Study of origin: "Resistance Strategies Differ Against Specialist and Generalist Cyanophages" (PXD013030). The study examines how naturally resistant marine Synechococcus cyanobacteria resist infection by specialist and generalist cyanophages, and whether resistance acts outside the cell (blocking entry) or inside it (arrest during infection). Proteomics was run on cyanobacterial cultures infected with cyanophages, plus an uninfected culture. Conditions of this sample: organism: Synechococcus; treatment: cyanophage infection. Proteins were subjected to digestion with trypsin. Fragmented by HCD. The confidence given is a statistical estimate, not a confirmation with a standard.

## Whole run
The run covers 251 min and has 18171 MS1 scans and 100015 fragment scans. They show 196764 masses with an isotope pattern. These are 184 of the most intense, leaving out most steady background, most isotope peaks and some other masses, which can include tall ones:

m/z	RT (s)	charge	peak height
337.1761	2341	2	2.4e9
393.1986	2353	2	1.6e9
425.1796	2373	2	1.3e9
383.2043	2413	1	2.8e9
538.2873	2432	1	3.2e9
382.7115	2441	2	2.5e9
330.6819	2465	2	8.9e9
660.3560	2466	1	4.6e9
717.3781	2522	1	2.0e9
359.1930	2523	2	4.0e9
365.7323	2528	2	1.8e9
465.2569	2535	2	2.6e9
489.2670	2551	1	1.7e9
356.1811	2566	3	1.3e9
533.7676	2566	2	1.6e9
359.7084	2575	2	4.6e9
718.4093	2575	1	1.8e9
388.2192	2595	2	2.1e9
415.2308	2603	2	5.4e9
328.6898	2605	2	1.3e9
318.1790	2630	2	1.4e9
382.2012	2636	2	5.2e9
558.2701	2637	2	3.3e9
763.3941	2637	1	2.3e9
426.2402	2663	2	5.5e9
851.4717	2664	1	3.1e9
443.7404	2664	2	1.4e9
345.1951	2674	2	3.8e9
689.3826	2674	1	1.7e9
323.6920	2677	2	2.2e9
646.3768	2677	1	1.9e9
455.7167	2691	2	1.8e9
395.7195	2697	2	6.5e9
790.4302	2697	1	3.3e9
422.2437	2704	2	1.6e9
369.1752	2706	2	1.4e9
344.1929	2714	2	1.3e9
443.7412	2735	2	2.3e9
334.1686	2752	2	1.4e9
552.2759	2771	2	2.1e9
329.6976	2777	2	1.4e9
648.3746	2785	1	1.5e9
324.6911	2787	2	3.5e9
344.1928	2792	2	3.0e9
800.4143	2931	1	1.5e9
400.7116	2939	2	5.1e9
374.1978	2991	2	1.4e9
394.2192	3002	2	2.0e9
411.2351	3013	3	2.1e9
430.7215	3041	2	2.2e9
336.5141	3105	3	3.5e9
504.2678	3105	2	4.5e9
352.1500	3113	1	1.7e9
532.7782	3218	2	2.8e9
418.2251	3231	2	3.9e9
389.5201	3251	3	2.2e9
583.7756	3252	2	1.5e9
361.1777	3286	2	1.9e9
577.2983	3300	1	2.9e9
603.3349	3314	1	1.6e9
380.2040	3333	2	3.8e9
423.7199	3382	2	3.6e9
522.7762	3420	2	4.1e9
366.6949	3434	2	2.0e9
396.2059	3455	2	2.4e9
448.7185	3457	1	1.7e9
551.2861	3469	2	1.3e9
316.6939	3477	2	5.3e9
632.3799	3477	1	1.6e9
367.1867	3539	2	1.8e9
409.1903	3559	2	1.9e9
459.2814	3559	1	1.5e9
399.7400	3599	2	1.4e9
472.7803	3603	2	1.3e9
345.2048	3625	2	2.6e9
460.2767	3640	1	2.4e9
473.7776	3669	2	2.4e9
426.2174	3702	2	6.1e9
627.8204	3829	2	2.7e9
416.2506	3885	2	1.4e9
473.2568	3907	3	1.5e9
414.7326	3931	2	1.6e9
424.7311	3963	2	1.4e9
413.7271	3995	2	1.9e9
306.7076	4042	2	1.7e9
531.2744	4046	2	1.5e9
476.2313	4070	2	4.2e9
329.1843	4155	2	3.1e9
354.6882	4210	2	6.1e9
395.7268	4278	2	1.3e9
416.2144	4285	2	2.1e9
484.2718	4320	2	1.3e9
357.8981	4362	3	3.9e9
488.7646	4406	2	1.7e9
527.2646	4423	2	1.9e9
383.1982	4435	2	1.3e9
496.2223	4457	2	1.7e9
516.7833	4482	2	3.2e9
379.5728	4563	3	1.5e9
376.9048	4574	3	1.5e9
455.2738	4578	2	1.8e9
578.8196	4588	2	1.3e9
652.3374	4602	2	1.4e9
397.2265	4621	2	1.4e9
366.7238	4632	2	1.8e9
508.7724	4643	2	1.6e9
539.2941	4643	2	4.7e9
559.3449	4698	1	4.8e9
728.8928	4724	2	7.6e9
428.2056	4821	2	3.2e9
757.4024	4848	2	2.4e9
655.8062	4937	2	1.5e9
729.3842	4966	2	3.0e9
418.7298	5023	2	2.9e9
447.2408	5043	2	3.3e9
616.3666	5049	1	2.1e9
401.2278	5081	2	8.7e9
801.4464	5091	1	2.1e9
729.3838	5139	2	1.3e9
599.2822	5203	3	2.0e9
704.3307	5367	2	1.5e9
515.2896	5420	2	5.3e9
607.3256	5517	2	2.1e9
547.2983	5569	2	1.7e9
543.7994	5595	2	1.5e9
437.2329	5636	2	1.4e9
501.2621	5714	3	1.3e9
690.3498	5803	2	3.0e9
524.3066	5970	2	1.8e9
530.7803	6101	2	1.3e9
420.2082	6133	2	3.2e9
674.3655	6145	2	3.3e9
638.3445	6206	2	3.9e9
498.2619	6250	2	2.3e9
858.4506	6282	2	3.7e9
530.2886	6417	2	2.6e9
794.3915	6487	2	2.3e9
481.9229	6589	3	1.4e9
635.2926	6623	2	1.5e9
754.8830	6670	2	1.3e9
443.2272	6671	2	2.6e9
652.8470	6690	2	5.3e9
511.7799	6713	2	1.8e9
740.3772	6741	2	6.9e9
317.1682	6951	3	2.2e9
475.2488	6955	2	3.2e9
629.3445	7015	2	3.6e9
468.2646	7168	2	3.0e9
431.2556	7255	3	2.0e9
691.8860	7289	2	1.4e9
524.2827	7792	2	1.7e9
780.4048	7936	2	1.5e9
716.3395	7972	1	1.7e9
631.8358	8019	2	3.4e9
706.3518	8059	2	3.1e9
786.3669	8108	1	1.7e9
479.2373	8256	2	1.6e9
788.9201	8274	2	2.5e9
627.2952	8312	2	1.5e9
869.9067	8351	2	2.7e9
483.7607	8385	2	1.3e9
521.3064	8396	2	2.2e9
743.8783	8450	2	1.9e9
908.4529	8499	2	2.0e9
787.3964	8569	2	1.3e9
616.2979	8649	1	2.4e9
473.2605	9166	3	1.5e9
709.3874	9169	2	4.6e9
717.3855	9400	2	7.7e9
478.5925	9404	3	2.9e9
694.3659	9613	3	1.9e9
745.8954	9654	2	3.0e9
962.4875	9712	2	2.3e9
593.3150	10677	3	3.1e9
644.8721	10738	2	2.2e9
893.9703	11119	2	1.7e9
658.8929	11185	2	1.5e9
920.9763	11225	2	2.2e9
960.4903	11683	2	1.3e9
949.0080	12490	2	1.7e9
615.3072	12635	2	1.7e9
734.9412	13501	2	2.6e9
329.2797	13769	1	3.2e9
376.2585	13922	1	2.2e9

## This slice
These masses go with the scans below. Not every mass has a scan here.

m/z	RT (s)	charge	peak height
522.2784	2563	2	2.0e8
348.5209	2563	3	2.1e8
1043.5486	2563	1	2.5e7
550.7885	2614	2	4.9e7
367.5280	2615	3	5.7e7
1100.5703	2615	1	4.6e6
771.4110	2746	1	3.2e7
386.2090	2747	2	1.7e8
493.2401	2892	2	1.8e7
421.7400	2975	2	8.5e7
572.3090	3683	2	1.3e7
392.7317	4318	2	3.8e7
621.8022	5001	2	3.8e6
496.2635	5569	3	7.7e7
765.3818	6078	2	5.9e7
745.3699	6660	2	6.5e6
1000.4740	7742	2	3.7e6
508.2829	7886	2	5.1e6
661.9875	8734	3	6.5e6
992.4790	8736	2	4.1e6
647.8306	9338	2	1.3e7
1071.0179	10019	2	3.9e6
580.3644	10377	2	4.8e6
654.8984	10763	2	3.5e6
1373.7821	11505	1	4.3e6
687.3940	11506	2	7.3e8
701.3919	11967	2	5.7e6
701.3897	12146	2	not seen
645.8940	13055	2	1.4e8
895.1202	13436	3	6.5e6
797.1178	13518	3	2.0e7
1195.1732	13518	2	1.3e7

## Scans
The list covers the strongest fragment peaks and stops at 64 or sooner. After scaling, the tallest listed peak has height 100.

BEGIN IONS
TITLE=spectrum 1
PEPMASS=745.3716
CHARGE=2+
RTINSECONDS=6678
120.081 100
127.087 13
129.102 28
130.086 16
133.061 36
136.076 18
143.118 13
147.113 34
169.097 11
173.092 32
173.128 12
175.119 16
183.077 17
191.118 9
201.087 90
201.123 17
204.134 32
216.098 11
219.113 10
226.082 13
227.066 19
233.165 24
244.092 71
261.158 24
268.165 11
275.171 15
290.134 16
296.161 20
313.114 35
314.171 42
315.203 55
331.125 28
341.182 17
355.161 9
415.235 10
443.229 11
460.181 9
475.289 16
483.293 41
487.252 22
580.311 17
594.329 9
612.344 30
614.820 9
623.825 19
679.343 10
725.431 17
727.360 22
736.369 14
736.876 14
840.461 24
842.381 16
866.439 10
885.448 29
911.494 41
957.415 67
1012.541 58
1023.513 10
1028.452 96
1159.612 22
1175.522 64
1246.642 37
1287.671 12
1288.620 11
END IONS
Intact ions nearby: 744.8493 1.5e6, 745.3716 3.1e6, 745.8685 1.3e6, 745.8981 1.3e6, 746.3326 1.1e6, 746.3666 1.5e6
Match: DQSFTADLHSAAVK (99%)
Labelled peaks:
y1 147.113
y5 475.289
y6 612.344
y7 725.431
y8 840.461
y9 911.494
y10 1012.541
y11 1159.612
y11^2+ 580.311
y12 1246.642
y12^2+ 623.825
b2 244.092
b3 331.125
y1-H2O 129.102
y1-NH3 130.086
y12-H2O^2+ 614.820
y13-NH3^2+ 679.343
b2-H2O 226.082
b2-NH3 227.066
b3-H2O 313.114
b4-H2O 460.181
a2 216.098
precursor-H2O^2+ 736.369
imm F 120.081
precursor-H2O^2+ isotope 736.876

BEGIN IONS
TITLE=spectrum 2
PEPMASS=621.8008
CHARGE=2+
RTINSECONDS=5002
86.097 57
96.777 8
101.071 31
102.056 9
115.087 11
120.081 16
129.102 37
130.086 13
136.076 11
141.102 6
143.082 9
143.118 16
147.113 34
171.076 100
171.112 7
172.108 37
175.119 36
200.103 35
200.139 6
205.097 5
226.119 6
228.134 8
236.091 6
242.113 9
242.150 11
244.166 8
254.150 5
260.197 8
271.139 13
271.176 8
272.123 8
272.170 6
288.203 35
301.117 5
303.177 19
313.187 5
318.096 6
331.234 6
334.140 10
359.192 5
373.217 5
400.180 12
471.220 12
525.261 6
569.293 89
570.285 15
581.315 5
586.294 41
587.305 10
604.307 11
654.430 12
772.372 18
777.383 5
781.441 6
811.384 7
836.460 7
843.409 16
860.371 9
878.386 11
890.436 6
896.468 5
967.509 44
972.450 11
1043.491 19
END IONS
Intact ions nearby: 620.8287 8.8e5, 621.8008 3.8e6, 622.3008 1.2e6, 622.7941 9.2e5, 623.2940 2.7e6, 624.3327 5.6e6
Match: [+57.0215]-AAAEAWPADQR (35%)
Labelled peaks:
y1 175.119
y2 303.177
y5 586.294
y6 772.372
y7 843.409
y8 972.450
y9 1043.491
b2 200.103
b3 271.139
b4 400.180
b5 471.220
a1 101.071
a2 172.108
internal-AAE 272.123
imm E 102.056

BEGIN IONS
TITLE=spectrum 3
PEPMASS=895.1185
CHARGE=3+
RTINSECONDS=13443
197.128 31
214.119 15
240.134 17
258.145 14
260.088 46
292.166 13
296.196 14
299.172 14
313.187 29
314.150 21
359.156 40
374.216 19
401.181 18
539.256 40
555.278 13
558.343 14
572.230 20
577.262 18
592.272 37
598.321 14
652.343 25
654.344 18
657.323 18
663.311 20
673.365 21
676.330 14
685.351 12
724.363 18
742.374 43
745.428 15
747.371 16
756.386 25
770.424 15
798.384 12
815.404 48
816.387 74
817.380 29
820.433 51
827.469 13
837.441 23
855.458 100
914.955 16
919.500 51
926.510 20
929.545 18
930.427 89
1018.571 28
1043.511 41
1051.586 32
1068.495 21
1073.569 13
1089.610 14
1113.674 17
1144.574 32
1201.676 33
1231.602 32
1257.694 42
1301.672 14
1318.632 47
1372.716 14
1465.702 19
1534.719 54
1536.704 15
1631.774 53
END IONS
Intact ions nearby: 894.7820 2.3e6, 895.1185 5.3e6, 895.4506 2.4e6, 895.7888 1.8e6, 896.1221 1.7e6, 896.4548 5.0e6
Match: [+57.0215]-SDVPVVSNPSSNADPAAVVFDAIGAAR (65%) / SD[+57.0215]VPVVSNPSSNADPAAVVFDAIGAAR (5%)
These differ only in where the modification sits.
Labelled peaks (best match):
y4 374.216
y6 558.343
y7 673.365
y8 820.433
y9 919.500
y10 1018.571
y11 1089.610
y13 1257.694
y14 1372.716
y19^2+ 914.955
b2 260.088
b3 359.156
b5 555.278
b6 654.344
internal-PAA 240.134
internal-VPV 296.196
internal-AIGA 313.187
internal-PSSNAD 572.230

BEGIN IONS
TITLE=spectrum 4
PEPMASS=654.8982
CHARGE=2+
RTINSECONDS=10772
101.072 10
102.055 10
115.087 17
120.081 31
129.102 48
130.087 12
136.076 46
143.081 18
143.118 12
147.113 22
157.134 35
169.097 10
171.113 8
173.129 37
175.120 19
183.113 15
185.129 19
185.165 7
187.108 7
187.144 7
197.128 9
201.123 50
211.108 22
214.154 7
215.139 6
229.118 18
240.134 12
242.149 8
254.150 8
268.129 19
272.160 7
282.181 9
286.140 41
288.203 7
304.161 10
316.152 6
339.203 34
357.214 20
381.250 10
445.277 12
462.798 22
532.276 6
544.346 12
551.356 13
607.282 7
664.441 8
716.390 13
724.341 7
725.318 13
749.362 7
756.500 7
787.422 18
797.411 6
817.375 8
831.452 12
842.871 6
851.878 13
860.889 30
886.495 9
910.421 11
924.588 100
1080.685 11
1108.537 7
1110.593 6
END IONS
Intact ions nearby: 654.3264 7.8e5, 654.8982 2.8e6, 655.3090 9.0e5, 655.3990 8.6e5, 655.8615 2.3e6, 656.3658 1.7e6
Match: Q[+0.9840]VGVPALVVALNK (99%)
Labelled peaks:
y1 147.113
y4 445.277
y5 544.346
y7 756.500
y9 924.588
y9^2+ 462.798
y11 1080.685
b2 229.118
b3 286.140
y1-H2O 129.102
y1-NH3 130.087
y3-NH3 357.214
b2-H2O 211.108
b3-H2O 268.129
a1 102.055
a2 201.123
internal-GVP 254.150
internal-PAL 282.181
internal-VPAL 381.250
internal-PALVVA 551.356

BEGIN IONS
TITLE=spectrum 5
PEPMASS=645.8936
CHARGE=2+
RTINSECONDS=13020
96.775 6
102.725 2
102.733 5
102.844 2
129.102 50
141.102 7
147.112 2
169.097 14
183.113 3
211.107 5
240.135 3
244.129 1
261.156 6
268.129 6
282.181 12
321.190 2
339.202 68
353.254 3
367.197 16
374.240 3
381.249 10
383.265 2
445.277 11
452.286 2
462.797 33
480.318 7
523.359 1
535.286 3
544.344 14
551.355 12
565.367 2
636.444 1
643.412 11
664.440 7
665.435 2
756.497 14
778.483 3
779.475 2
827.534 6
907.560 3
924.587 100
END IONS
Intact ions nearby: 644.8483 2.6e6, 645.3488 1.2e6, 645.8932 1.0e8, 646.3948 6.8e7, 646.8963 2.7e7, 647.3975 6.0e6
Against scan 4, the neutral mass is about 18.01 Da lighter. The peaks in common include scan 4's y1, y4, y5, y7, y9 and y9^2+. Shifted by that mass: scan 4's b2 to 211.107, b3 to 268.129.
Match: [-17.0265]-QVGVPALVVALNK (99%)
Labelled peaks:
y1 147.112
y2 261.156
y3 374.240
y4 445.277
y5 544.344
y6 643.412
y7 756.497
y8 827.534
y9 924.587
y9^2+ 462.797
b2 211.107
b3 268.129
b4 367.197
b6 535.286
y1-H2O 129.102
y2-NH3 244.129
y9-NH3 907.560
a2 183.113
a3 240.135
a4 339.202
internal-PA-CO 141.102
internal-PA 169.097
internal-PAL 282.181
internal-VPAL 381.249
internal-ALVV 383.265
internal-PALVV 480.318
internal-PALVVA 551.355

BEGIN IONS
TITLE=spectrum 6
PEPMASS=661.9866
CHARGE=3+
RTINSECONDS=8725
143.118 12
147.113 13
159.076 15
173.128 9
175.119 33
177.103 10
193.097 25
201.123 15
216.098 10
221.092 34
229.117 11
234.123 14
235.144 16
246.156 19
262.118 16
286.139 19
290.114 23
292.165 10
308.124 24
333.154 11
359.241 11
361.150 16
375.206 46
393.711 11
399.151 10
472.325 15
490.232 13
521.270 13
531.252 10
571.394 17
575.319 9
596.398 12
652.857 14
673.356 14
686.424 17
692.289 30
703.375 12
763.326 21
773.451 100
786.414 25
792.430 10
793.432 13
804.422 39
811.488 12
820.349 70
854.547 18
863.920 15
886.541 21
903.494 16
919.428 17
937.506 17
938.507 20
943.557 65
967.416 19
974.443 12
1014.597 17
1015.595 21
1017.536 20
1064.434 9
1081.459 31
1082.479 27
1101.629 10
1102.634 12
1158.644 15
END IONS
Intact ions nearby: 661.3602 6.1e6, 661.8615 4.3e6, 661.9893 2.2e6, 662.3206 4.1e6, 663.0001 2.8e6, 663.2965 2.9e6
Match: KAFIDQTVNFGASDDPMK (99%)
Labelled peaks:
y1 147.113
y3 375.206
y4 490.232
y6 692.289
y7 763.326
y8 820.349
y9 967.416
y10 1081.459
b5 575.319
b6 703.375
b7 804.422
b8 903.494
b9 1017.536
b17^2+ 919.428
y10-NH3 1064.434
b7-H2O 786.414
b7-H2O^2+ 393.711
internal-GAS 216.098
Apparently also in the isolation window: YGSAGISDVLIAR (2+), giving y1 175.119, b2 221.092, y2 246.156, b3 308.124, y3 359.241, y4 472.325, y5 571.394, y7 773.451, y9 943.557, y10 1014.597, y11 1101.629, y12 1158.644

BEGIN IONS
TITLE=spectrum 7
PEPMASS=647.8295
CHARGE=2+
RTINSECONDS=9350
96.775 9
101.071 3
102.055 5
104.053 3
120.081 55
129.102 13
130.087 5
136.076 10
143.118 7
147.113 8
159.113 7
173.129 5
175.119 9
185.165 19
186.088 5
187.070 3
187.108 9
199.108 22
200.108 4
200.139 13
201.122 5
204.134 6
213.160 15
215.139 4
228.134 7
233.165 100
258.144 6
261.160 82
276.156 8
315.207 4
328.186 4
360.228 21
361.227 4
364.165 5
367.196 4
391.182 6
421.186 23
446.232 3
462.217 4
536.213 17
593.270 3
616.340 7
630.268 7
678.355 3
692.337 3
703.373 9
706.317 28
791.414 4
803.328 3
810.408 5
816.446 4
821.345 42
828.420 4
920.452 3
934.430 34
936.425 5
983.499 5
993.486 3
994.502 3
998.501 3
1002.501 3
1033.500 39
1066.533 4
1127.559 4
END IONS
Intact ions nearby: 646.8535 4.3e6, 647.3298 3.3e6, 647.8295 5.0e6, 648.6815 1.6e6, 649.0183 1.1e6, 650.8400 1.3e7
Match: FIVLDGIDGC[+57.0215]GK isolated at M+1 (99%)
Labelled peaks:
y1 147.113
y2 204.134
y3 364.165
y4 421.186
y5 536.213
y7 706.317
y8 821.345
y9 934.430
y10 1033.500
b2 261.160
b3 360.228
y1-H2O 129.102
y1-NH3 130.087
y2-NH3 187.108
y8-H2O 803.328
a2 233.165
internal-IV-CO 185.165
internal-IV 213.160
internal-VLD 328.186
imm F 120.081

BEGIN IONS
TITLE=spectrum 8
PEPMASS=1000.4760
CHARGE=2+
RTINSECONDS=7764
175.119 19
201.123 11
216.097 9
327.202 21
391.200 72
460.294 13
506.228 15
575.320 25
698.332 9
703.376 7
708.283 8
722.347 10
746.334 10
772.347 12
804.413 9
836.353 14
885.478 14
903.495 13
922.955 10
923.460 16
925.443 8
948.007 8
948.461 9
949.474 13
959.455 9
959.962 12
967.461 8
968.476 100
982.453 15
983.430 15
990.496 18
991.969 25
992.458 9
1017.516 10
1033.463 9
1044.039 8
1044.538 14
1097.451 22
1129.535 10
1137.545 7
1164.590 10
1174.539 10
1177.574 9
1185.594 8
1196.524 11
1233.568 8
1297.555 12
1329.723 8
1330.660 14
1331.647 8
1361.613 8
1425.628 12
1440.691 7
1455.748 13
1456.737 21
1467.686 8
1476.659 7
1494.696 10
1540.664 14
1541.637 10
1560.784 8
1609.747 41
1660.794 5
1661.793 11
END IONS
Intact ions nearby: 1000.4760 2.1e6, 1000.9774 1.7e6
Relative to scan 6, the neutral mass is about 16.00 Da heavier. Shared peaks include scan 6's b5, b6, b7, b8 and b9. Moved by the same mass: that scan's y3 to 391.200, y4 to 506.228, y6 to 708.283, y8 to 836.353, y9 to 983.430.
Match: KAFIDQTVNFGASDDPM[+15.9949]K (99%)
Labelled peaks:
y3 391.200
y4 506.228
y6 708.283
y8 836.353
y9 983.430
y10 1097.451
y11 1196.524
y12 1297.555
y13 1425.628
y14 1540.664
b4 460.294
b5 575.320
b6 703.376
b7 804.413
b8 903.495
b9 1017.516
b10 1164.590
b14 1494.696
b15 1609.747
y3-CH4SO 327.202
y8-CH4SO 772.347
y10-CH4SO 1033.463
y12-CH4SO 1233.568
y14-CH4SO 1476.659
b8-H2O 885.478
precursor-CH4SO^2+ 968.476
precursor-NH3^2+ 991.969
internal-TV 201.123
internal-GAS 216.097

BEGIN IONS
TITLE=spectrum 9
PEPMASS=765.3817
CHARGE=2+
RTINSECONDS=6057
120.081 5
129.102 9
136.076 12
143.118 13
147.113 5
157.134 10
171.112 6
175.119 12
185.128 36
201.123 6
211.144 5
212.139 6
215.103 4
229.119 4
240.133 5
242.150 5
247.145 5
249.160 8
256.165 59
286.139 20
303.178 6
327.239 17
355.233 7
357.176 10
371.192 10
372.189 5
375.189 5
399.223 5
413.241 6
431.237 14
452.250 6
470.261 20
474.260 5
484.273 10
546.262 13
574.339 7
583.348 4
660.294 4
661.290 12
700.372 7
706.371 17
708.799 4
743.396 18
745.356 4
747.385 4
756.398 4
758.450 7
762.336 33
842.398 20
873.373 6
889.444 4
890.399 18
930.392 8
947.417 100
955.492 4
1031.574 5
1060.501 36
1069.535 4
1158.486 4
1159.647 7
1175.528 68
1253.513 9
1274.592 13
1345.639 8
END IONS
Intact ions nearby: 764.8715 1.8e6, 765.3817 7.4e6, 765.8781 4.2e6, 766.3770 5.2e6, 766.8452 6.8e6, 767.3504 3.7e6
Match: LAAVDLGQTDDQQR (99%)
Labelled peaks:
y1 175.119
y2 303.178
y3 431.237
y4 546.262
y5 661.290
y6 762.336
y7 890.399
y8 947.417
y9 1060.501
y10 1175.528
y11 1274.592
y12 1345.639
b2 185.128
b3 256.165
b4 355.233
b5 470.261
b6 583.348
y7-NH3 873.373
y8-NH3 930.392
b5-H2O 452.250
a2 157.134
a4 327.239
internal-AV-CO 143.118
internal-AV 171.112
internal-DL-CO 201.123
internal-VD 215.103
internal-DL 229.119
internal-AAV 242.150
internal-AVD 286.139
internal-AAVD 357.176
internal-AVDL 399.223

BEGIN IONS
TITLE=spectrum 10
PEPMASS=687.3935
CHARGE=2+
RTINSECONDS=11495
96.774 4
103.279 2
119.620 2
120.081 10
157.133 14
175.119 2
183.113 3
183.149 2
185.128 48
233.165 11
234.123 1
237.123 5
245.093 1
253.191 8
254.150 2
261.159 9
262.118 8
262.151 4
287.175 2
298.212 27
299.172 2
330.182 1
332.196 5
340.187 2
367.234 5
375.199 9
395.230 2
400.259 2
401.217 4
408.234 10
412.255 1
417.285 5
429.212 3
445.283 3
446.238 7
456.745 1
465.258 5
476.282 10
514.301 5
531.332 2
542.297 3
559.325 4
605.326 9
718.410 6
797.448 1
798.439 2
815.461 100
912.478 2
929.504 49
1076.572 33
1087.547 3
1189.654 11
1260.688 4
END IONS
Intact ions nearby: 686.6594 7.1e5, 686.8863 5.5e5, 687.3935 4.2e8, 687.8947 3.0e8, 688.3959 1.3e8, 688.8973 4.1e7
Match: IALFNPIETISR (99%)
Labelled peaks:
y1 175.119
y2 262.151
y4 476.282
y5 605.326
y6 718.410
y7 815.461
y7^2+ 408.234
y8 929.504
y8^2+ 465.258
y9 1076.572
y10 1189.654
y11 1260.688
b2 185.128
b3 298.212
b4 445.283
b5 559.325
y7-H2O 797.448
y7-NH3 798.439
y8-NH3 912.478
y8-NH3^2+ 456.745
b5-NH3 542.297
a2 157.133
a4 417.285
a5 531.332
internal-LF-CO 233.165
internal-FN-CO 234.123
internal-LF 261.159
internal-FN 262.118
internal-ALF 332.196
internal-PIE 340.187
internal-ALFN 446.238
imm F 120.081

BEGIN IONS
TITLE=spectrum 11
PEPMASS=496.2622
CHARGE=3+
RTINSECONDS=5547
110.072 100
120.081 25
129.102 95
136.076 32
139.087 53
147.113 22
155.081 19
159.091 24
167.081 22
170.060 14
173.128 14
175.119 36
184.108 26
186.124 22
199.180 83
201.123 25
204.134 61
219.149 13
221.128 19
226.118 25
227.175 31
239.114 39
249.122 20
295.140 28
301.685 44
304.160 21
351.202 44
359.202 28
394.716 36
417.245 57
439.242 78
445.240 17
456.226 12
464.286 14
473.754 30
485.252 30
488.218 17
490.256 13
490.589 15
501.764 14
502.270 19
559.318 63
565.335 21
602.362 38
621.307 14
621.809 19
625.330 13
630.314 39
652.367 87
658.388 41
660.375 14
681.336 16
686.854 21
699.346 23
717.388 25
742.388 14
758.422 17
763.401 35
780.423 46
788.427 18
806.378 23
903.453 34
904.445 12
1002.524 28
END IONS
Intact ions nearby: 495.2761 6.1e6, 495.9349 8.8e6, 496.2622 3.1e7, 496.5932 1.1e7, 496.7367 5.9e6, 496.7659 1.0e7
Match: HTFVVDADGKLER (99%)
Labelled peaks:
y1 175.119
y2 304.160
y3 417.245
y5 602.362
y5^2+ 301.685
y6 717.388
y6^2+ 359.202
y7 788.427
y7^2+ 394.716
y8 903.453
y9 1002.524
y9^2+ 501.764
b2 239.114
b4 485.252
b6 699.346
b6-H2O 681.336
precursor-H2O^3+ 490.256
precursor-NH3^3+ 490.589
imm H 110.072
imm F 120.081

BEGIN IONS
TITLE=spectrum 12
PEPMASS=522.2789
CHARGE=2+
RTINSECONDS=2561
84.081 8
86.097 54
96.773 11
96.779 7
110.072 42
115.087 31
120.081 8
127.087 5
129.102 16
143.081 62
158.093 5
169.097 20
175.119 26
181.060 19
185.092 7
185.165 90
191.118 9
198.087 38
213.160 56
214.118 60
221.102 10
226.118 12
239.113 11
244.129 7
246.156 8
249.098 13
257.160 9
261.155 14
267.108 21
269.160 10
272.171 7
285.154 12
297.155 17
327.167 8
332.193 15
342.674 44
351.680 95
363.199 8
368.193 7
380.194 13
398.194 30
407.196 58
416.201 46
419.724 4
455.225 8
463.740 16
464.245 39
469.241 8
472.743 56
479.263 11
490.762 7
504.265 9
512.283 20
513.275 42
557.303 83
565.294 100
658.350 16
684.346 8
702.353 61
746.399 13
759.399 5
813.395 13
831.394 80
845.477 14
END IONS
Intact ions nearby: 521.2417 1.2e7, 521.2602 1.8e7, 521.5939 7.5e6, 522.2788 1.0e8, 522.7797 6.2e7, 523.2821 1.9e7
Match: VLEHTTTSR (99%)
Labelled peaks:
y1 175.119
y3 363.199
y4 464.245
y5 565.294
y6 702.353
y6^2+ 351.680
y7 831.394
y7^2+ 416.201
y8^2+ 472.743
b2 213.160
b4 479.263
y1-NH3 158.093
y6-H2O 684.346
y6-H2O^2+ 342.674
y7-H2O^2+ 407.196
y8-H2O^2+ 463.740
a2 185.165
precursor-H2O^2+ 513.275
internal-HT-H2O 221.102
internal-HT 239.113
internal-EH-H2O 249.098
internal-EH 267.108
internal-LEH 380.194
imm L/I 86.097
imm H 110.072

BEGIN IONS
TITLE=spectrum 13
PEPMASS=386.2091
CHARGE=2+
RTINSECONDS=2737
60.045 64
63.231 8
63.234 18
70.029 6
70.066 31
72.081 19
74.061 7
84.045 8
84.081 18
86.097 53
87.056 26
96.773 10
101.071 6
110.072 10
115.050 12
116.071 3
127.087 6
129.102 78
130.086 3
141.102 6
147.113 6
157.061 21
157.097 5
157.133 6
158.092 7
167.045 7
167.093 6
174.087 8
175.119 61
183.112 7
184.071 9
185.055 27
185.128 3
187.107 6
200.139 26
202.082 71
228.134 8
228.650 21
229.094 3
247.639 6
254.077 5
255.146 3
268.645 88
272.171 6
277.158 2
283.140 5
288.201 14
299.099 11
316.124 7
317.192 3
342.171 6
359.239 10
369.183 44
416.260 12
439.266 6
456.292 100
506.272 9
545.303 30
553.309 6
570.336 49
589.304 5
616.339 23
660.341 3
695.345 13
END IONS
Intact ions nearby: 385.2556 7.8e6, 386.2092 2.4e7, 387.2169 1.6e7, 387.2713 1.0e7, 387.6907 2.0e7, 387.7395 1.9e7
Match: SNNPALR (99%)
Labelled peaks:
y1 175.119
y2 288.201
y3 359.239
y4 456.292
y4^2+ 228.650
y5 570.336
b2 202.082
b3 316.124
y1-NH3 158.092
y4-NH3 439.266
y5-NH3 553.309
y5-NH3^2+ 277.158
b2-H2O 184.071
b2-NH3 185.055
b3-NH3 299.099
a1 60.045
a2 174.087
internal-AL-CO 157.133
internal-AL 185.128
internal-NN 229.094
internal-NPA 283.140
imm P 70.066
imm L/I 86.097
imm N 87.056

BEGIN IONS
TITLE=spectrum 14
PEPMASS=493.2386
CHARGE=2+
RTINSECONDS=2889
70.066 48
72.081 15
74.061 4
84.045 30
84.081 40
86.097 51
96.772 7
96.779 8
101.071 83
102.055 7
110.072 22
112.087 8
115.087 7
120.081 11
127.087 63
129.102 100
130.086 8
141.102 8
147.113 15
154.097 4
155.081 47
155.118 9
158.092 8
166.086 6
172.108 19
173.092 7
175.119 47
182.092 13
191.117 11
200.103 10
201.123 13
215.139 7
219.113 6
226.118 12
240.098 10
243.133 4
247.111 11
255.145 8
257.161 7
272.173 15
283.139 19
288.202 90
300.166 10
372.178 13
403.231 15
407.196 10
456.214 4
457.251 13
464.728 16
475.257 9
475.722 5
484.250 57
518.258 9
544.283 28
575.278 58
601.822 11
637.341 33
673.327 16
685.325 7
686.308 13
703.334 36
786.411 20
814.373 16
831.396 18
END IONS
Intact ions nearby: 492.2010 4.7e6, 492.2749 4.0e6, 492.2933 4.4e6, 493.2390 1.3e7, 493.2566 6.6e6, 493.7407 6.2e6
Match: GPQQGDDLR (99%)
Labelled peaks:
y1 175.119
y2 288.202
y3 403.231
y4 518.258
y5 575.278
y6 703.334
y7 831.396
y8^2+ 464.728
b2 155.081
b3 283.139
y1-NH3 158.092
y6-H2O 685.325
y6-NH3 686.308
y7-NH3 814.373
y7-H2O^2+ 407.196
y8-NH3^2+ 456.214
a2 127.087
a3 255.145
internal-PQ 226.118
imm P 70.066
imm Q-NH3 84.045
imm L/I 86.097
imm Q 101.071
imm R-NH3 112.087
Apparently also in the isolation window: QALESGQPR (2+), giving b2 200.103, y2 272.173, y4 457.251, y5 544.283, y6 673.327, y7 786.411

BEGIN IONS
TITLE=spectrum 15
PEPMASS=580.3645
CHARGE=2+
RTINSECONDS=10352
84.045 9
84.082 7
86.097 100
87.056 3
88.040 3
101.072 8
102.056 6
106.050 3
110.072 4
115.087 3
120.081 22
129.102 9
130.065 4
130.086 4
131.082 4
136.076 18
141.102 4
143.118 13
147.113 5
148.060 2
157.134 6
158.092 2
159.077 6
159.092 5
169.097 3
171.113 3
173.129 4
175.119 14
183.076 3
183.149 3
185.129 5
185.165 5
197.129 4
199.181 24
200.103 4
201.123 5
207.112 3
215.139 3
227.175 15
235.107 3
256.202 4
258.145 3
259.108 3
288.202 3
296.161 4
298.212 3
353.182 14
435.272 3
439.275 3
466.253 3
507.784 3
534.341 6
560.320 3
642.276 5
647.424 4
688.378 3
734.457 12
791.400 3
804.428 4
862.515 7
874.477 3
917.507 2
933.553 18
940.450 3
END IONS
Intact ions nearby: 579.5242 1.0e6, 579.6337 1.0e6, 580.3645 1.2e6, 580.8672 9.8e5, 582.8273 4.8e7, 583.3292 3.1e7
Match: LLAQSIVFIR (99%)
Labelled peaks:
y1 175.119
y2 288.202
y3 435.272
y4 534.341
y5 647.424
y6 734.457
y7 862.515
y8 933.553
b2 227.175
b3 298.212
y1-NH3 158.092
a2 199.181
internal-LA-CO 157.134
internal-SI-CO 173.129
internal-LA 185.129
internal-AQ 200.103
internal-SI 201.123
imm Q-NH3 84.045
imm L/I 86.097
imm Q 101.072
imm F 120.081

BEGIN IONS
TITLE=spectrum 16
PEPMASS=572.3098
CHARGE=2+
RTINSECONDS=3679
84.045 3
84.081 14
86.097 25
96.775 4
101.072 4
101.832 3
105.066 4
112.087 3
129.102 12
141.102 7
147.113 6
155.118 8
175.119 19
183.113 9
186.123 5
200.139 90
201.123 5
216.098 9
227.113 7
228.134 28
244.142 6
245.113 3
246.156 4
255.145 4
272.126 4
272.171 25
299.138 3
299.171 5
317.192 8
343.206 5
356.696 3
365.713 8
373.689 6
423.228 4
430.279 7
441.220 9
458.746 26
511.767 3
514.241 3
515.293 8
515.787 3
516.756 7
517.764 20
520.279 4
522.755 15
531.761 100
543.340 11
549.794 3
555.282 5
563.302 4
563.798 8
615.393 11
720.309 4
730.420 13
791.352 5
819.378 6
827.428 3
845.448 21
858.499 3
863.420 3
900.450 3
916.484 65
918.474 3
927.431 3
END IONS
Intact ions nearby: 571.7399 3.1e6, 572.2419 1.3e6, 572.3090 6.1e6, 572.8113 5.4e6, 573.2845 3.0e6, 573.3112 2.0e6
Match: NIADDK[+57.0215]IAAR (75%)
Labelled peaks:
y1 175.119
y2 246.156
y3 317.192
y4 430.279
y5 615.393
y6 730.420
y6^2+ 365.713
y7 845.448
y7^2+ 423.228
y8 916.484
y8^2+ 458.746
y9^2+ 515.293
b2 228.134
b3 299.171
b7 827.428
b8-NH3^2+ 441.220
a2 200.139
precursor-H2O^2+ 563.302
precursor-NH3^2+ 563.798
imm L/I 86.097
imm R-NH3 112.087

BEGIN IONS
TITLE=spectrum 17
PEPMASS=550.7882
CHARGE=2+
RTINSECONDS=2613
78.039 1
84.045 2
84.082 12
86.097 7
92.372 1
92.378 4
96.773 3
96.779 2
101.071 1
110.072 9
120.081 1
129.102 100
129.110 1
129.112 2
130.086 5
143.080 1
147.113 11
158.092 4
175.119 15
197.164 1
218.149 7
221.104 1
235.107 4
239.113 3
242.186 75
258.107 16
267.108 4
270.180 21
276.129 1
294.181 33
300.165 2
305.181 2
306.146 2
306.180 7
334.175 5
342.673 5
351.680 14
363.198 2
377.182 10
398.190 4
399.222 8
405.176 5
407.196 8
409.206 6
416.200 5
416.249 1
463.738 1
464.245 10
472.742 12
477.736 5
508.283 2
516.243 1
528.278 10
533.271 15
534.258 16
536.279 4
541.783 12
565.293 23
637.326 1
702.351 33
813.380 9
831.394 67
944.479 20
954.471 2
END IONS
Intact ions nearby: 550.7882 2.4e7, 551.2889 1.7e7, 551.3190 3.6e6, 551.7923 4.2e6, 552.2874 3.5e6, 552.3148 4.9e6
Relative to scan 12, this peptide measures about 57.02 Da heavier. Recurring here: scan 12's y3, y4, y5, y6, y6^2+, y7, y7^2+ and y8^2+. Shifted by that mass: scan 12's b2 to 270.180, b4 to 536.279.
Match: [+57.0215]-VLEHTTTSR (85%)
Labelled peaks:
y1 175.119
y3 363.198
y4 464.245
y5 565.293
y6 702.351
y6^2+ 351.680
y7 831.394
y7^2+ 416.200
y8 944.479
y8^2+ 472.742
b2 270.180
b3 399.222
b4 536.279
b5 637.326
y1-NH3 158.092
y6-H2O^2+ 342.673
y7-H2O 813.380
y7-H2O^2+ 407.196
a1 129.102
a2 242.186
a4 508.283
precursor-H2O^2+ 541.783
internal-HT-H2O 221.104
internal-HT 239.113
internal-EH 267.108
imm E-H2O 84.045
imm L/I 86.097
imm H 110.072
imm R 129.112

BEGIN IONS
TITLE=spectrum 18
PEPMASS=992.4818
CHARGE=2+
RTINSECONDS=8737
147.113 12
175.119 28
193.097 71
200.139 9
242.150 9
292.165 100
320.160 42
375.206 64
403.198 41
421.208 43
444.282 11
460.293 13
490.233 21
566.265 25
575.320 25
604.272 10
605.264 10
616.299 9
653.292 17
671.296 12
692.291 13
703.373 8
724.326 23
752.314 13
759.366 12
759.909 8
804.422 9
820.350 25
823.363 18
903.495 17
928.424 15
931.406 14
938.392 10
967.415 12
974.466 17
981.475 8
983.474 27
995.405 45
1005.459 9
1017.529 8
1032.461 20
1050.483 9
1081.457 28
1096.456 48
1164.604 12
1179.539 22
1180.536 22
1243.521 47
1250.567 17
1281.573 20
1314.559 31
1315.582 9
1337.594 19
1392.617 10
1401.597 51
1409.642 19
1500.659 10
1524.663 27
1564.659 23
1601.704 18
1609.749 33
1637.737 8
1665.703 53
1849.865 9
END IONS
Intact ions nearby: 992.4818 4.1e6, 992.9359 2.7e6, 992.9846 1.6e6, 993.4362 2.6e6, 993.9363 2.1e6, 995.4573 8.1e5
Same neutral mass as scan 6, in a different charge state and at about the same time. The peaks in common include that scan's b9, y1, y3, y4, y6, y8, y9 and y10.
Match: KAFIDQTVNFGASDDPMK (99%)
Labelled peaks:
y1 147.113
y3 375.206
y4 490.233
y5 605.264
y6 692.291
y8 820.350
y9 967.415
y10 1081.457
y11 1180.536
y12 1281.573
y13 1409.642
y14 1524.663
y15 1637.737
y17^2+ 928.424
b2 200.139
b4 460.293
b5 575.320
b6 703.373
b7 804.422
b8 903.495
b9 1017.529
b10 1164.604
b15 1609.749
y13-NH3 1392.617
precursor-H2O^2+ 983.474

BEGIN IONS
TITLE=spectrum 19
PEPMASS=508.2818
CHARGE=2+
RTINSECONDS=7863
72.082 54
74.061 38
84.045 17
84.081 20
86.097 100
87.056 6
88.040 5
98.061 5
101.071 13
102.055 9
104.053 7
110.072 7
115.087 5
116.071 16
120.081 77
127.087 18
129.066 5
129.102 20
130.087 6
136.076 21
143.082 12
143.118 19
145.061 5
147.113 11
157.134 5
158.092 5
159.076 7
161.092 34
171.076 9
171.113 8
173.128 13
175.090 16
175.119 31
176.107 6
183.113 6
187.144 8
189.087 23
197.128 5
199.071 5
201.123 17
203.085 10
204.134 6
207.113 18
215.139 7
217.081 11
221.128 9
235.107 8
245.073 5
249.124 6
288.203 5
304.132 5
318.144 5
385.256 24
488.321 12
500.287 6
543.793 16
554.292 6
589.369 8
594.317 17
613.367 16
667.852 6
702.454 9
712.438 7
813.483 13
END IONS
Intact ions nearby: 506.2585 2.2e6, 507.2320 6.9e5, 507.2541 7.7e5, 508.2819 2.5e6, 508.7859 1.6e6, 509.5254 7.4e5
Match: AMTVLDPIR (99%)
Labelled peaks:
y1 175.119
y2 288.203
y3 385.256
y4 500.287
y5 613.367
y6 712.438
y7 813.483
b2 203.085
b3 304.132
y1-NH3 158.092
a2 175.090
imm V 72.082
imm T 74.061
imm L/I 86.097
imm D 88.040
imm M 104.053

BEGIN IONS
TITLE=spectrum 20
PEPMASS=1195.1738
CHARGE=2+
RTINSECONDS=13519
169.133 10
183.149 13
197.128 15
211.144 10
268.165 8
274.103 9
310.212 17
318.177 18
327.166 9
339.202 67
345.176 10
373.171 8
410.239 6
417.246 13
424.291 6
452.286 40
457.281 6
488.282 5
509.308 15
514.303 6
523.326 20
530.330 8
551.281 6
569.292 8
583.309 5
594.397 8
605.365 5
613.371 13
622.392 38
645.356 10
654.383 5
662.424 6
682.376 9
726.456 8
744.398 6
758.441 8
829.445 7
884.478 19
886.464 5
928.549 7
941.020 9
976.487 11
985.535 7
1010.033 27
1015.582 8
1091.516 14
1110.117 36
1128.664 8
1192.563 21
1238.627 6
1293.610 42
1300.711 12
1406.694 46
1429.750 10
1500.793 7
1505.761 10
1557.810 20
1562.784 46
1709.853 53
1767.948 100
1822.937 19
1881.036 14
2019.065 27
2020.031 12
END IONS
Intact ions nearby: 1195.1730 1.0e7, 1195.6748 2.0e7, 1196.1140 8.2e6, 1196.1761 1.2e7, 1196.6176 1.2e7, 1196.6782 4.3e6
Match: AVPIQLPIGAEGDLSGIIDLVGNK (99%)
Labelled peaks:
y3 318.177
y4 417.246
y5 530.330
y6 645.356
y7 758.441
y9 928.549
y10 1015.582
y11 1128.664
y13 1300.711
y14 1429.750
y15 1500.793
y16 1557.810
y18 1767.948
y18^2+ 884.478
y19 1881.036
y19^2+ 941.020
y22^2+ 1110.117
b3 268.165
b5 509.308
b6 622.392
b6-NH3 605.365
a6 594.397
internal-VPI 310.212
internal-PIQ 339.202
internal-GDLS 373.171
internal-PIQL 452.286
internal-PIQLPI 662.424

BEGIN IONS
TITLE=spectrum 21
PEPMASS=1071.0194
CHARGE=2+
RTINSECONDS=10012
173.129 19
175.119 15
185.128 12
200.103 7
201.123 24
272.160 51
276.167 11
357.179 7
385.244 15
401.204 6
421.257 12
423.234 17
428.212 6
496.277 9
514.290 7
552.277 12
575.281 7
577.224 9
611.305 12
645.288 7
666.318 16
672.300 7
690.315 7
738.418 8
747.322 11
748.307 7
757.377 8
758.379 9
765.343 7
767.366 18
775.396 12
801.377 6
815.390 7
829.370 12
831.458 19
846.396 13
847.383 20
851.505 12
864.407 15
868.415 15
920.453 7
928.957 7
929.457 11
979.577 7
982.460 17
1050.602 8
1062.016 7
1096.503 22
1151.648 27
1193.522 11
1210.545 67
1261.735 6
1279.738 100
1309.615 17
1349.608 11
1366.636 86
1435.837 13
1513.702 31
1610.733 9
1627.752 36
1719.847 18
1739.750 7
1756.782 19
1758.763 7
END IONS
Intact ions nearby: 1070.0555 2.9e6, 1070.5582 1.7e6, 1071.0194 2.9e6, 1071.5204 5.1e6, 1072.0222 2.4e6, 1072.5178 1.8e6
Match: SIALENFGVNNNTTNEFTR (99%)
Labelled peaks:
y1 175.119
y2 276.167
y3 423.234
y4 552.277
y5 666.318
y6 767.366
y7 868.415
y8 982.460
y9 1096.503
y10 1210.545
y11 1309.615
y12 1366.636
y13 1513.702
y14 1627.752
y15 1756.782
b2 201.123
b3 272.160
b4 385.244
b5 514.290
b7 775.396
y10-NH3 1193.522
y12-NH3 1349.608
y14-NH3 1610.733
y15-NH3 1739.750
b5-H2O 496.277
b6-NH3 611.305
b7-NH3 758.379
b8-NH3 815.390
a2 173.129
precursor-H2O^2+ 1062.016
internal-IA 185.128
internal-LEN 357.179
internal-ALEN 428.212

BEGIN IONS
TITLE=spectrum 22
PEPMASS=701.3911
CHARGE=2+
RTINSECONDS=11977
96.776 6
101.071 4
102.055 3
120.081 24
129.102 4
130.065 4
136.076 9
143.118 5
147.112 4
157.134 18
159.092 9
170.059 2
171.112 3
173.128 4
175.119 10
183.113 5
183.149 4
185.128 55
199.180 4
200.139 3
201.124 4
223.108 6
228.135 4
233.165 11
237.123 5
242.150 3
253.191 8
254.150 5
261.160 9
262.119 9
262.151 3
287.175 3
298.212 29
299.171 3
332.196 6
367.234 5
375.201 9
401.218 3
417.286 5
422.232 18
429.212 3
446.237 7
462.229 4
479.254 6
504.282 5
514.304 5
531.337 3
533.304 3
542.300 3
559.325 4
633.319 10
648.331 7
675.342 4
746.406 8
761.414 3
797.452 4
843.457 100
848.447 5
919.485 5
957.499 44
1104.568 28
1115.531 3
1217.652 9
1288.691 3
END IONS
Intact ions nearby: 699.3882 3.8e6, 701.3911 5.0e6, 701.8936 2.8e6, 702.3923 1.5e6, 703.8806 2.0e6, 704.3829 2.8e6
Against scan 10, this peptide measures about 28.00 Da heavier. Shared peaks include scan 10's b2, b3, b5, y1 and y2. Moved by the same mass, divided by the ion's charge: that scan's y4 to 504.282, y5 to 633.319, y6 to 746.406, y7 to 843.457, y7^2+ to 422.232.
Match: IALFNPIET[+27.9949]ISR (80%) / IALFNPIETIS[+27.9949]R (10%)
These differ only in where the modification sits.
Labelled peaks (best match):
y1 175.119
y2 262.151
y4 504.282
y5 633.319
y6 746.406
y7 843.457
y7^2+ 422.232
y8 957.499
y8^2+ 479.254
y9 1104.568
y10 1217.652
y11 1288.691
b2 185.128
b3 298.212
b5 559.325
b5-NH3 542.300
a2 157.134
internal-IS-CO 173.128
internal-IS-H2O 183.113
internal-IS 201.124
internal-LF-CO 233.165
internal-LF 261.160
internal-FN 262.119
internal-ALF 332.196
internal-LFN 375.201
internal-ALFN 446.237
imm E 102.055
imm F 120.081

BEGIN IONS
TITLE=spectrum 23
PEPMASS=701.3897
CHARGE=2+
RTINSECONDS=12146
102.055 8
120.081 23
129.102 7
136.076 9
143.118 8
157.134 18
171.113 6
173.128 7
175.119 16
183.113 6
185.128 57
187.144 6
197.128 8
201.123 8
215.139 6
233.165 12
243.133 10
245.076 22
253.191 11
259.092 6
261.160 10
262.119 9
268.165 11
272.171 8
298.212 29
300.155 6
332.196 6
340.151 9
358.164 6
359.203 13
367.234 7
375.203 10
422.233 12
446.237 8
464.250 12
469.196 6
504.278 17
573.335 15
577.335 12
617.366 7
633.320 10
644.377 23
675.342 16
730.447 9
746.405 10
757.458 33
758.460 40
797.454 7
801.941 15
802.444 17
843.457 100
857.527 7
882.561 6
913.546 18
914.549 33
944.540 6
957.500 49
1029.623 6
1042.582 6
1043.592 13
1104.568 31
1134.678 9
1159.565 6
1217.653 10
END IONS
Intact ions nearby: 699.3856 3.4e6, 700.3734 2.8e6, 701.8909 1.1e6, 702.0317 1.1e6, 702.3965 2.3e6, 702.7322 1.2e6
Compared with scan 10, the neutral mass is about 27.99 Da heavier. Recurring here: that scan's b2, b3 and y1. Shifted by that mass, divided by the ion's charge: scan 10's y4 to 504.278, y5 to 633.320, y6 to 746.405, y7 to 843.457, y7^2+ to 422.233.
Match: IALFNPIETIS[+27.9949]R (55%) / IALFNPIET[+27.9949]ISR (30%)
These differ only in where the modification sits.
Labelled peaks (best match):
y1 175.119
y4 504.278
y5 633.320
y6 746.405
y7 843.457
y7^2+ 422.233
y8 957.500
y9 1104.568
y10 1217.653
b2 185.128
b3 298.212
a2 157.134
internal-TI-CO 187.144
internal-TI-H2O 197.128
internal-TI 215.139
internal-LF-CO 233.165
internal-IE 243.133
internal-LF 261.160
internal-FN 262.119
internal-ALF 332.196
internal-LFN 375.203
internal-ALFN 446.237
imm E 102.055
imm F 120.081

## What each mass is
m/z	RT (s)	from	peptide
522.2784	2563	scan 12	VLEHTTTSR
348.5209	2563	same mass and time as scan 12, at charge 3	VLEHTTTSR
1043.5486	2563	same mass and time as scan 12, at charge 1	VLEHTTTSR
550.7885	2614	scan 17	[+57.0215]-VLEHTTTSR
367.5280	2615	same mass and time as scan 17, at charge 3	[+57.0215]-VLEHTTTSR
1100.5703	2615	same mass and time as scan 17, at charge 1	[+57.0215]-VLEHTTTSR
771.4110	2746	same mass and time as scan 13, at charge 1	SNNPALR
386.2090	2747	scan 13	SNNPALR
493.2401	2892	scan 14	GPQQGDDLR
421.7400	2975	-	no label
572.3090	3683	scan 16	NIADDK[+57.0215]IAAR (uncertain)
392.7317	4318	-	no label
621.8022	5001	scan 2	[+57.0215]-AAAEAWPADQR (only a guess)
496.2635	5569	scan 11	HTFVVDADGKLER
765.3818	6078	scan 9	LAAVDLGQTDDQQR
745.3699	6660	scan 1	DQSFTADLHSAAVK
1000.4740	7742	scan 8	KAFIDQTVNFGASDDPM[+15.9949]K
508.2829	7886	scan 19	AMTVLDPIR
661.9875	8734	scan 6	KAFIDQTVNFGASDDPMK
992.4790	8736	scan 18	KAFIDQTVNFGASDDPMK
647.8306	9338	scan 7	FIVLDGIDGC[+57.0215]GK isolated at M+1
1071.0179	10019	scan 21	SIALENFGVNNNTTNEFTR
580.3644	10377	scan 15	LLAQSIVFIR
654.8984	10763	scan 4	Q[+0.9840]VGVPALVVALNK
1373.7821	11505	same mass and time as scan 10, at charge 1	IALFNPIETISR
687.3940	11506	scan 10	IALFNPIETISR
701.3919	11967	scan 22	IALFNPIET[+27.9949]ISR (site uncertain)
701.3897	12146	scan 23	IALFNPIETIS[+27.9949]R (site uncertain)
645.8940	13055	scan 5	[-17.0265]-QVGVPALVVALNK
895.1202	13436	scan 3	[+57.0215]-SDVPVVSNPSSNADPAAVVFDAIGAAR (uncertain)
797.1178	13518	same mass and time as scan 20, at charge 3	AVPIQLPIGAEGDLSGIIDLVGNK
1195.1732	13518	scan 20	AVPIQLPIGAEGDLSGIIDLVGNK